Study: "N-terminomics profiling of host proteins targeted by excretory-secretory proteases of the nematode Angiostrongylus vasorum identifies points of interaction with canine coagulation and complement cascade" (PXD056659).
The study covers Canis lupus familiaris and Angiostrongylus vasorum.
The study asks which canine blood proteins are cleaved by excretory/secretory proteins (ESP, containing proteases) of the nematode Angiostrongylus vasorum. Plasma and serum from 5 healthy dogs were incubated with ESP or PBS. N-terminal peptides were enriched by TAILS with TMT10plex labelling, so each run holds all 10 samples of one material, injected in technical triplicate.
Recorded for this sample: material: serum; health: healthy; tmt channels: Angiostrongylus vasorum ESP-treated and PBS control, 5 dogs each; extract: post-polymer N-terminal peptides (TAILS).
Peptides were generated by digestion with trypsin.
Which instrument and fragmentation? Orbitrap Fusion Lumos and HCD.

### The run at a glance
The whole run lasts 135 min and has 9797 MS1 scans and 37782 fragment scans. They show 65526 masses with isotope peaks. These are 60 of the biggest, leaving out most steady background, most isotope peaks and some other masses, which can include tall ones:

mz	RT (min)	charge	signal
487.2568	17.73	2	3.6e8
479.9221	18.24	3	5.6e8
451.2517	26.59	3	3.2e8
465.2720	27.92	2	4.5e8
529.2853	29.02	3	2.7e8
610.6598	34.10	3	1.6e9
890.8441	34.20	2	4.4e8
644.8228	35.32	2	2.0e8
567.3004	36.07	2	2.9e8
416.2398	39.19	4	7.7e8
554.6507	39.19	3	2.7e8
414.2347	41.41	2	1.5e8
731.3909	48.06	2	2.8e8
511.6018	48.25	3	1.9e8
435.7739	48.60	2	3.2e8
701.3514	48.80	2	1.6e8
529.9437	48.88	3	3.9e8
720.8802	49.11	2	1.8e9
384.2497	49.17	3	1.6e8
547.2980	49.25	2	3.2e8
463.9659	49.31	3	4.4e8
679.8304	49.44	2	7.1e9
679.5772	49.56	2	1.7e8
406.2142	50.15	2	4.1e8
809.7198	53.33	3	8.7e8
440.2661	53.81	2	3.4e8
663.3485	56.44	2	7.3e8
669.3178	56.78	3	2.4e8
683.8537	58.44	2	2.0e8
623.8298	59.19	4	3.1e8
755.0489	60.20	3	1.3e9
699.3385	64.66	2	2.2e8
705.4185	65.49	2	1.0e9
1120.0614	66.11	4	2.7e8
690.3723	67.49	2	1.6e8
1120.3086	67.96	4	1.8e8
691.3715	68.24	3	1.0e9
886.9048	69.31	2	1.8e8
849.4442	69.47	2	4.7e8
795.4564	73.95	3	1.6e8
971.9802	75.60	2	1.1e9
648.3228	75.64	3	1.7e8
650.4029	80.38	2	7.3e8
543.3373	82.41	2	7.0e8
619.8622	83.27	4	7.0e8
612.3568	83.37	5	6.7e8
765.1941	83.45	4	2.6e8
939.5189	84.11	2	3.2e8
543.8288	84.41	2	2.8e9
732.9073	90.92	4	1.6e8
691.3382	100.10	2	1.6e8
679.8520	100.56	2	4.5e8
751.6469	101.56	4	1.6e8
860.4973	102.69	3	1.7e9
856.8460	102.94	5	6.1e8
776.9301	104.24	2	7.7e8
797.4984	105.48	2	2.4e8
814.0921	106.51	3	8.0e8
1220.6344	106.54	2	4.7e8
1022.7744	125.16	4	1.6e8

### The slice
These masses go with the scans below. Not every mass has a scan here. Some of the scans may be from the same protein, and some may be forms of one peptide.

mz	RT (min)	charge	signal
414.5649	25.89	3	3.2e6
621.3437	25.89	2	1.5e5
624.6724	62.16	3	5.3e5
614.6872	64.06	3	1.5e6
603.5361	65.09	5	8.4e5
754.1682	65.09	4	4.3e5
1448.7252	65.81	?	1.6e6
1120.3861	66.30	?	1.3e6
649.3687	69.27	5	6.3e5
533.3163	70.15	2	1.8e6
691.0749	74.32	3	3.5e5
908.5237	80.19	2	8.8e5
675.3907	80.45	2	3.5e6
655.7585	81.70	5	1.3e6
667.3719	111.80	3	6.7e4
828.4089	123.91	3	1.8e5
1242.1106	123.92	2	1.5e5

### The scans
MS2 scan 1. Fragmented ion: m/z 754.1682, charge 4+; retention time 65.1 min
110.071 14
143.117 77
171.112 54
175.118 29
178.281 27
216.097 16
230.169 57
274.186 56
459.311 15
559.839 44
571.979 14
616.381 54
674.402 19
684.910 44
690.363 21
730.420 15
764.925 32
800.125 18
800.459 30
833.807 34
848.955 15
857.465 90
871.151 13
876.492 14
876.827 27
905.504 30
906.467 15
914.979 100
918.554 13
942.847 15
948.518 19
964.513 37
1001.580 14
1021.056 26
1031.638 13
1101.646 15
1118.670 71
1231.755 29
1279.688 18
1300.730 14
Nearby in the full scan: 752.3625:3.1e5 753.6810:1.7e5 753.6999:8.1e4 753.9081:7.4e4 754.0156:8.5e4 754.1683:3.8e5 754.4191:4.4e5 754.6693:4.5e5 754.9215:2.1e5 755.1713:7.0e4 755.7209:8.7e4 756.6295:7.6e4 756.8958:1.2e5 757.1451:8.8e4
Explained peaks: 110.071 immonium H, 143.117 a2, 171.112 b2, 175.118 y1, 216.097 int SQ, 230.169 cleaved tag, 274.186 y2, 459.311 int TK[TMT6plex], 559.839 y8(2+), 571.979 y13(3+), 616.381 y9(2+), 674.402 int SQTK[TMT6plex], 684.910 y10(2+), 764.925 y11(2+), 800.125 y17(3+), 800.459 y17(3+) 13C, 833.807 y18(3+), 848.955 y13-NH3(2+), 857.465 y13(2+), 871.151 b20(3+), 876.492 y19(3+), 876.827 y19(3+) 13C, 905.504 y20(3+), 906.467 y14-NH3(2+), 914.979 y14(2+), 918.554 y6, 948.518 y21(3+), 964.513 y15(2+), 1021.056 y16(2+), 1031.638 y7, 1101.646 y8-NH3, 1118.670 y8, 1231.755 y9, 1300.730 b10
Top hit: GLESQTK[TMT6plex]LVDGQC[Carbamidomethyl]HISLSK[TMT6plex]AEVR
Posterior probability: 0.99
Also possible: none in contention
Protein: C4a anaphylatoxin (LOC481722, A0A8P0PB17, Canis lupus)

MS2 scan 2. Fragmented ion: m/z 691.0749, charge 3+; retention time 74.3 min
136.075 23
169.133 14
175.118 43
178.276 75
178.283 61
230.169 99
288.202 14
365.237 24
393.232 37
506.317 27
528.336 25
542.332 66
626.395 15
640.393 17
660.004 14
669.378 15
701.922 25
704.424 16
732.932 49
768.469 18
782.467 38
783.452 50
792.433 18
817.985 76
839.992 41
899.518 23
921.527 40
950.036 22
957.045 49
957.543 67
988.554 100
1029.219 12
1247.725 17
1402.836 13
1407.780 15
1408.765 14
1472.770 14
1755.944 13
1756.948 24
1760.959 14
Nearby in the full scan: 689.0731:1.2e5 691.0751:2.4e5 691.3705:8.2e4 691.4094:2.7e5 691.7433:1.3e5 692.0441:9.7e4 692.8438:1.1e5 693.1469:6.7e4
Explained peaks: 136.075 immonium Y, 175.118 y1, 230.169 cleaved tag, 365.237 a1, 393.232 b1, 506.317 b2, 542.332 b5(2+), 640.393 b7(2+), 669.378 b3, 701.922 y11(2+), 704.424 b8(2+), 732.932 b9(2+), 782.467 b10(2+), 783.452 y12(2+), 792.433 y7, 817.985 b11(2+), 839.992 y13(2+), 899.518 b12(2+), 988.554 y9, 1402.836 y11
Top hit: [TMT6plex]-YIYGK[TMT6plex]PVQGVAYVR
Posterior probability: 0.99
Also possible: none in contention
Protein: C4a anaphylatoxin (LOC481722, A0A8P0PB17, Canis lupus)

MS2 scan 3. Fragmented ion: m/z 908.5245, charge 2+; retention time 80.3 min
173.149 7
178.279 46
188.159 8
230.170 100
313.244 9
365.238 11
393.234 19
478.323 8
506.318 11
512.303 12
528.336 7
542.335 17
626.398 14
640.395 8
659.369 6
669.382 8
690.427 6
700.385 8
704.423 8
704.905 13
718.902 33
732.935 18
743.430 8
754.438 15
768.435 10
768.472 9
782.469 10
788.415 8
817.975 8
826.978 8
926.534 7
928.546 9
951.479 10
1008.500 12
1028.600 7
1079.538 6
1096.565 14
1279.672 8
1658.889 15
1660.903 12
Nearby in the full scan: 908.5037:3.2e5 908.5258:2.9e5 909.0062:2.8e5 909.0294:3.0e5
Compared with scan 2, the neutral mass is about 255.17 Da lighter. Shared peaks include scan 2's b1, b2, b3, b7(2+), b8(2+), b9(2+) and b10(2+).
Explained peaks: 230.170 cleaved tag, 365.238 a1, 393.234 b1, 478.323 a2, 506.318 b2, 640.395 b7(2+), 669.382 b3, 704.423 b8(2+), 732.935 b9(2+), 782.469 b10(2+)
Top hit: [TMT6plex]-YIYGK[TMT6plex]PVQGVAY
Posterior probability: 0.99
Also possible: none in contention
Protein: C4a anaphylatoxin (LOC481722, A0A8P0PB17, Canis lupus)

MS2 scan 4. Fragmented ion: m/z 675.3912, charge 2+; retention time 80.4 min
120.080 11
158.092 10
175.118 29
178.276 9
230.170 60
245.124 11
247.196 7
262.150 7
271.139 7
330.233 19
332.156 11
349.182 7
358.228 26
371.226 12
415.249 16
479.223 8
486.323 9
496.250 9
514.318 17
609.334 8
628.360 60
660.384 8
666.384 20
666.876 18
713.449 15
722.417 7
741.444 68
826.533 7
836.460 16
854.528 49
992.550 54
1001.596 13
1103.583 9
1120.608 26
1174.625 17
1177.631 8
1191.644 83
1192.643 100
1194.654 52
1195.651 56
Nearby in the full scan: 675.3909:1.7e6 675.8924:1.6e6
Explained peaks: 120.080 immonium F, 158.092 y1-NH3, 175.118 y1, 230.170 cleaved tag, 245.124 y2-NH3, 262.150 y2, 271.139 int GVN, 330.233 a1, 332.156 y3-NH3, 349.182 y3, 358.228 b1, 415.249 b2, 479.223 y4-NH3, 486.323 a3, 496.250 y4, 514.318 b3, 609.334 y5, 628.360 b4, 666.384 parent-H2O(2+), 666.876 parent-NH3(2+), 713.449 a5, 722.417 y6, 741.444 b5, 826.533 a6, 836.460 y7, 854.528 b6, 992.550 y9, 1001.596 b7
Top hit: [TMT6plex]-QGVNLLFSSR
Posterior probability: 0.99
Also possible: none in contention
Protein: C4a anaphylatoxin (LOC481722, A0A8P0PB17, Canis lupus)

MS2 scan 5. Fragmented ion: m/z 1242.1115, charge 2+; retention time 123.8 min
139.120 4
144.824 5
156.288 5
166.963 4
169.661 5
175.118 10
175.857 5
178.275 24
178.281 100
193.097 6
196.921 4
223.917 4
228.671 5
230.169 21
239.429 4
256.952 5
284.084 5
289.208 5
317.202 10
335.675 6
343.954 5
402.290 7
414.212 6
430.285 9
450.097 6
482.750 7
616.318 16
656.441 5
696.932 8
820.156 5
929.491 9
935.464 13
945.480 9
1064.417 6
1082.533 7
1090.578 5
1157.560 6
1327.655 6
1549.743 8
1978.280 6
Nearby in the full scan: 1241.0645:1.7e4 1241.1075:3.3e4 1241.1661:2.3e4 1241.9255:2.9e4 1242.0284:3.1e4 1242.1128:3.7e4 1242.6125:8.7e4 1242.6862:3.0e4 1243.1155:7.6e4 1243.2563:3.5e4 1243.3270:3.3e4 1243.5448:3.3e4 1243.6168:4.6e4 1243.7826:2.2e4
Explained peaks: 175.118 y1, 230.169 cleaved tag, 289.208 a1, 317.202 b1, 402.290 a2, 430.285 b2, 616.318 y5, 935.464 b6, 945.480 y8, 1082.533 b7, 1157.560 y10
Top hit: [TMT6plex]-SIFQDDFMIPDISEPGTWR
Posterior probability: 0.90
Also possible: none in contention
Protein: C4a anaphylatoxin (LOC481722, A0A8P0PB17, Canis lupus)

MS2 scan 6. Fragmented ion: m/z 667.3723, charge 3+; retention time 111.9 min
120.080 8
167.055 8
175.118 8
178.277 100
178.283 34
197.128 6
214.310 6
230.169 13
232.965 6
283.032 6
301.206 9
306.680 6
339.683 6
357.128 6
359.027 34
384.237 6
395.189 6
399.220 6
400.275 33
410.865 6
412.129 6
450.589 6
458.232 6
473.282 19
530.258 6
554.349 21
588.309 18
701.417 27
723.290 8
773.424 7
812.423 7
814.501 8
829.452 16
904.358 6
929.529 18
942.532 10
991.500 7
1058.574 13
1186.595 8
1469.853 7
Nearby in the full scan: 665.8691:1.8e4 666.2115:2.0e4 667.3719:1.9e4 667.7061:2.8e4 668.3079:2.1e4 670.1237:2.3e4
Explained peaks: 120.080 immonium F, 175.118 y1, 197.128 int VP, 230.169 cleaved tag, 301.206 b1, 400.275 b2, 473.282 y4, 530.258 int PGFLD, 554.349 b4, 588.309 y5, 701.417 b5, 812.423 y7-NH3, 814.501 b6, 829.452 y7, 929.529 b7, 942.532 y8, 1058.574 b8, 1186.595 y10
Top hit: [TMT6plex]-AVPGFLDEIQLDVQAR
Posterior probability: 0.99
Also possible: none in contention
Protein: C4a anaphylatoxin (LOC481722, A0A8P0PB17, Canis lupus)

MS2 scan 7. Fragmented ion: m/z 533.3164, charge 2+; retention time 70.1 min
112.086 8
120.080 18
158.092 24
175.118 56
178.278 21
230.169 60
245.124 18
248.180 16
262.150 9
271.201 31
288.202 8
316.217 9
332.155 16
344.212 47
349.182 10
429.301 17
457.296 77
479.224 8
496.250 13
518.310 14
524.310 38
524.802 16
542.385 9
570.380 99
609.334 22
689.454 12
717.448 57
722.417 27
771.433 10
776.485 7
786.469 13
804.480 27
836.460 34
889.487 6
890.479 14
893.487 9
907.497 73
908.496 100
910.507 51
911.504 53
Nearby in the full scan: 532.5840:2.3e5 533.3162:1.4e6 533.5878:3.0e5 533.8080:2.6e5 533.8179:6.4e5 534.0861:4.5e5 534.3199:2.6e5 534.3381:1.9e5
Compared with scan 4, this peptide measures about 284.15 Da lighter. The peaks in common include that scan's y1, y2, y3, y4, y5 and y6. Moved by the same mass: that scan's b4 to 344.212 (b1 here), b5 to 457.296 (b2 here), b6 to 570.380 (b3 here), b7 to 717.448 (b4 here).
Explained peaks: 112.086 immonium R-NH3, 120.080 immonium F, 158.092 y1-NH3, 175.118 y1, 230.169 cleaved tag, 245.124 y2-NH3, 262.150 y2, 316.217 a1, 332.155 y3-NH3, 344.212 b1, 349.182 y3, 429.301 a2, 457.296 b2, 479.224 y4-NH3, 496.250 y4, 524.310 parent-H2O(2+), 524.802 parent-NH3(2+), 542.385 a3, 570.380 b3, 609.334 y5, 689.454 a4, 717.448 b4, 722.417 y6, 776.485 a5, 786.469 b5-H2O, 804.480 b5
Top hit: [TMT6plex]-NLLFSSR
Posterior probability: 0.99
Also possible: none in contention
Protein: C4a anaphylatoxin (LOC481722, A0A8P0PB17, Canis lupus)

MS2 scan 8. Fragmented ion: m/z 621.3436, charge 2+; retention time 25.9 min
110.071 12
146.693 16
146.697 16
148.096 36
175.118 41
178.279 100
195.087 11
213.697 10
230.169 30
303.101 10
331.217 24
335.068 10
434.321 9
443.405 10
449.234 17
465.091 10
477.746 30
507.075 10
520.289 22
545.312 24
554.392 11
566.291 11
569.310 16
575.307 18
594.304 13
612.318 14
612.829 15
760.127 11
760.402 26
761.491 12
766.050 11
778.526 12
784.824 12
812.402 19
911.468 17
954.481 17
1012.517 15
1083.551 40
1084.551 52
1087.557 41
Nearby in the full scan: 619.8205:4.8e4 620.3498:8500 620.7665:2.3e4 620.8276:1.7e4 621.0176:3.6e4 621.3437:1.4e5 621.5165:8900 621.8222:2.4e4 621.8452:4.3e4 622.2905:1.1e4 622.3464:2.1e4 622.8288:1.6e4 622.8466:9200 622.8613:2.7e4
Explained peaks: 110.071 immonium H, 175.118 y1, 230.169 cleaved tag, 331.217 b1, 449.234 b6(2+), 477.746 b7(2+), 569.310 y5, 612.829 parent-NH3(2+), 760.402 b5, 812.402 y7, 911.468 y8, 954.481 b7
Top hit: [TMT6plex]-TVENSHGLR
Posterior probability: 0.99
Also possible: none in contention
Protein: C4a anaphylatoxin (LOC481722, A0A8P0PB17, Canis lupus)

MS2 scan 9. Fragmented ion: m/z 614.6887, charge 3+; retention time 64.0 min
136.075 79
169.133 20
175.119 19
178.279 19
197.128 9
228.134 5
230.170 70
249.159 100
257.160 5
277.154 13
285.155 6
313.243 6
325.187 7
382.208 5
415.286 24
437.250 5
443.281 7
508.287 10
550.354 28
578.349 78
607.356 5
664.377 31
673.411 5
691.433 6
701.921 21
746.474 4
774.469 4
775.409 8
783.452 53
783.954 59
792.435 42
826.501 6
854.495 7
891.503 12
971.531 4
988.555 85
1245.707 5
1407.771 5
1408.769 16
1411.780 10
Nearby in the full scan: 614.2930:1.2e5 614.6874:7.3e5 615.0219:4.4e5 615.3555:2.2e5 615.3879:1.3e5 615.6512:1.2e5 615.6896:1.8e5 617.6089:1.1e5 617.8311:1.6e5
Against scan 2, the neutral mass is about 229.16 Da lighter. The peaks in common include that scan's y1, y7, y9, y11(2+) and y12(2+). Shifted by that mass: that scan's b2 to 277.154.
Explained peaks: 136.075 immonium Y, 169.133 int PV-CO, 175.119 y1, 197.128 int PV, 228.134 int VQ, 230.170 cleaved tag, 249.159 a2, 257.160 y2-NH3, 277.154 b2, 285.155 int VQG, 325.187 int PVQ, 382.208 int PVQG, 415.286 int GK[TMT6plex], 437.250 y3, 508.287 y4, 578.349 int YGK[TMT6plex], 607.356 y5, 664.377 y6, 673.411 y10(2+), 691.433 int IYGK[TMT6plex], 701.921 y11(2+), 775.409 y7-NH3, 783.452 y12(2+), 783.954 y12(2+) 13C, 792.435 y7, 826.501 a5, 854.495 b5, 891.503 y8, 971.531 y9-NH3, 988.555 y9
Top hit: YIYGK[TMT6plex]PVQGVAYVR
Posterior probability: 0.99
Also possible: none in contention
Protein: C4a anaphylatoxin (LOC481722, A0A8P0PB17, Canis lupus)

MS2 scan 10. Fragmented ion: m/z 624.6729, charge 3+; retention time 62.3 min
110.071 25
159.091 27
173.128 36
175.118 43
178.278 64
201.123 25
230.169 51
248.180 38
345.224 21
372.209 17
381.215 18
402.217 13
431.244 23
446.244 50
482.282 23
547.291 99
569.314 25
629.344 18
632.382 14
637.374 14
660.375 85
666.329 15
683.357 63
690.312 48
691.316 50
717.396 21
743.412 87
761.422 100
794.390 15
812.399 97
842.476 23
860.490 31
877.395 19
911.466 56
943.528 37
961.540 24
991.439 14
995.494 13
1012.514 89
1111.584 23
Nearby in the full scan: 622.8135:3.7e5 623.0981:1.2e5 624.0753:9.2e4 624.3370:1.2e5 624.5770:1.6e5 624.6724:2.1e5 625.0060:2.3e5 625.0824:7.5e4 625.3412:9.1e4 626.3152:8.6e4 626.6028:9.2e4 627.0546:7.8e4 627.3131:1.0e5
Compared with scan 8, this peptide measures about 630.32 Da heavier. Shared peaks include that scan's y1, y5, y7 and y8. Moved by the same mass: scan 8's b1 to 961.540 (b7 here).
Explained peaks: 110.071 immonium H, 173.128 int TV-CO, 175.118 y1, 201.123 int TV, 230.169 cleaved tag, 345.224 y3, 446.244 b2, 482.282 y4, 547.291 b3, 569.314 y5, 632.382 a4, 660.375 b4, 666.329 y6-NH3, 683.357 y6, 743.412 b5-H2O, 761.422 b5, 794.390 y7-H2O, 812.399 y7, 842.476 b6-H2O, 860.490 b6, 911.466 y8, 943.528 b7-H2O, 961.540 b7, 995.494 y9-NH3, 1012.514 y9, 1111.584 y10
Top hit: [TMT6plex]-TDTLTVTVENSHGLR
Posterior probability: 0.99
Also possible: none in contention
Protein: C4a anaphylatoxin (LOC481722, A0A8P0PB17, Canis lupus)

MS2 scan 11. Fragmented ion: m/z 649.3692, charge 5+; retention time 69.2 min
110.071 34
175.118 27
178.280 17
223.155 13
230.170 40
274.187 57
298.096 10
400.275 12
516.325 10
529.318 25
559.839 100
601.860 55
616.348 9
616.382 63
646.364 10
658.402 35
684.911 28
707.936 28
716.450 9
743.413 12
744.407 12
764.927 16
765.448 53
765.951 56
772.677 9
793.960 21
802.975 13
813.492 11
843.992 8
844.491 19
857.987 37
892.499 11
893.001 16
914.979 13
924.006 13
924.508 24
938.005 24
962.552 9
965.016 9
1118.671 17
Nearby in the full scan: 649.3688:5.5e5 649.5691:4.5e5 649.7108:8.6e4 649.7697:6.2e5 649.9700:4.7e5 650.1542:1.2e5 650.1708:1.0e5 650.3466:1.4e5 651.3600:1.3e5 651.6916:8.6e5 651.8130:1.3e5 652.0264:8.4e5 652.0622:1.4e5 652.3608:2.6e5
Compared with scan 1, this peptide measures about 229.17 Da heavier. Recurring here: scan 1's y1, y2, y8, y8(2+), y9(2+), y10(2+), y11(2+) and y14(2+). Moved by the same mass: that scan's b2 to 400.275.
Explained peaks: 110.071 immonium H, 175.118 y1, 230.170 cleaved tag, 274.187 y2, 298.096 int C[Carbamidomethyl]H, 400.275 b2, 516.325 y7(2+), 529.318 b3, 559.839 y8(2+), 601.860 b7(2+), 616.348 b4, 616.382 y9(2+), 658.402 b8(2+), 684.911 y10(2+), 707.936 b9(2+), 744.407 b5, 764.927 y11(2+), 765.448 b10(2+), 765.951 b10(2+) 13C, 793.960 b11(2+), 857.987 b12(2+), 914.979 y14(2+), 938.005 b13(2+), 1118.671 y8
Top hit: [TMT6plex]-GLESQTK[TMT6plex]LVDGQC[Carbamidomethyl]HISLSK[TMT6plex]AEVR
Posterior probability: 0.99
Also possible: none in contention
Protein: C4a anaphylatoxin (LOC481722, A0A8P0PB17, Canis lupus)

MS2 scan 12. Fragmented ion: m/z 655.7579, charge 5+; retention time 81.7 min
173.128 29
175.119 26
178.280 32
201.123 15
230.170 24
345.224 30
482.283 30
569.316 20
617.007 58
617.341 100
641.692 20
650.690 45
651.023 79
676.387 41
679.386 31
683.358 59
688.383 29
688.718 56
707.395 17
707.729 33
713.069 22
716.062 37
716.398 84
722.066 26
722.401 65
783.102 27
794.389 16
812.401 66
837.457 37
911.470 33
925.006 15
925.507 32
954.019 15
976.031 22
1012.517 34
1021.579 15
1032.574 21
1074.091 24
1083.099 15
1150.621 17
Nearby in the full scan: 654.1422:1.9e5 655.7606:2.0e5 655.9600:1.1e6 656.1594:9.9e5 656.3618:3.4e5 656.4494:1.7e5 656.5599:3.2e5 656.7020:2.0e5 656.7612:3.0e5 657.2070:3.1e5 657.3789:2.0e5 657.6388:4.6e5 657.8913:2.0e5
Relative to scan 10, the neutral mass is about 1402.76 Da heavier. Recurring here: that scan's y1, y3, y4, y5, y6, y7, y8 and y9.
Explained peaks: 175.119 y1, 230.170 cleaved tag, 345.224 y3, 482.283 y4, 569.316 y5, 617.007 b12(3+), 617.341 b12(3+) 13C, 650.690 b13(3+), 651.023 b13(3+) 13C, 676.387 b4, 683.358 y6, 688.383 b14(3+), 688.718 b14(3+) 13C, 722.066 b15(3+), 722.401 b15(3+) 13C, 794.389 y7-H2O, 812.401 y7, 911.470 y8, 925.006 b12(2+), 925.507 b12(2+) 13C, 1012.517 y9, 1074.091 b15-NH3(2+)
Top hit: [TMT6plex]-FALDQK[TMT6plex]MRPSTDTLTVTVENSHGLR
Posterior probability: 0.99
Also possible: none in contention
Protein: C4a anaphylatoxin (LOC481722, A0A8P0PB17, Canis lupus)

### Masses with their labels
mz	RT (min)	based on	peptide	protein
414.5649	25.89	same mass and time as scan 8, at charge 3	[TMT6plex]-TVENSHGLR	C4a anaphylatoxin (A0A8P0PB17)
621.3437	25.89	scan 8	[TMT6plex]-TVENSHGLR	C4a anaphylatoxin (A0A8P0PB17)
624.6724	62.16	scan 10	[TMT6plex]-TDTLTVTVENSHGLR	C4a anaphylatoxin (A0A8P0PB17)
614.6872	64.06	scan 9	YIYGK[TMT6plex]PVQGVAYVR	C4a anaphylatoxin (A0A8P0PB17)
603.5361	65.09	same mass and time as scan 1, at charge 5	GLESQTK[TMT6plex]LVDGQC[Carbamidomethyl]HISLSK[TMT6plex]AEVR	C4a anaphylatoxin (A0A8P0PB17)
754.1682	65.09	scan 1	GLESQTK[TMT6plex]LVDGQC[Carbamidomethyl]HISLSK[TMT6plex]AEVR	C4a anaphylatoxin (A0A8P0PB17)
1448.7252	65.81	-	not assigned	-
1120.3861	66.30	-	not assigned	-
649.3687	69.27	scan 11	[TMT6plex]-GLESQTK[TMT6plex]LVDGQC[Carbamidomethyl]HISLSK[TMT6plex]AEVR	C4a anaphylatoxin (A0A8P0PB17)
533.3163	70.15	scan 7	[TMT6plex]-NLLFSSR	C4a anaphylatoxin (A0A8P0PB17)
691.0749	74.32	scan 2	[TMT6plex]-YIYGK[TMT6plex]PVQGVAYVR	C4a anaphylatoxin (A0A8P0PB17)
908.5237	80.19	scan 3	[TMT6plex]-YIYGK[TMT6plex]PVQGVAY	C4a anaphylatoxin (A0A8P0PB17)
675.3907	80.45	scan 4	[TMT6plex]-QGVNLLFSSR	C4a anaphylatoxin (A0A8P0PB17)
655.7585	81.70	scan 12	[TMT6plex]-FALDQK[TMT6plex]MRPSTDTLTVTVENSHGLR	C4a anaphylatoxin (A0A8P0PB17)
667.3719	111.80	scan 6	[TMT6plex]-AVPGFLDEIQLDVQAR	C4a anaphylatoxin (A0A8P0PB17)
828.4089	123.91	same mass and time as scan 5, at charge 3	[TMT6plex]-SIFQDDFMIPDISEPGTWR	C4a anaphylatoxin (A0A8P0PB17)
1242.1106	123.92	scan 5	[TMT6plex]-SIFQDDFMIPDISEPGTWR	C4a anaphylatoxin (A0A8P0PB17)

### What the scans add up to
- Scans 1, 2, 3, 4, 5, 6, 7, 8, 9, 10, 11 and 12: 10 peptides of C4a anaphylatoxin (LOC481722, A0A8P0PB17, Canis lupus). These scans cover residues 281-290, 314-338, 348-366, 406-435 and 450-472 of its 1898 residues.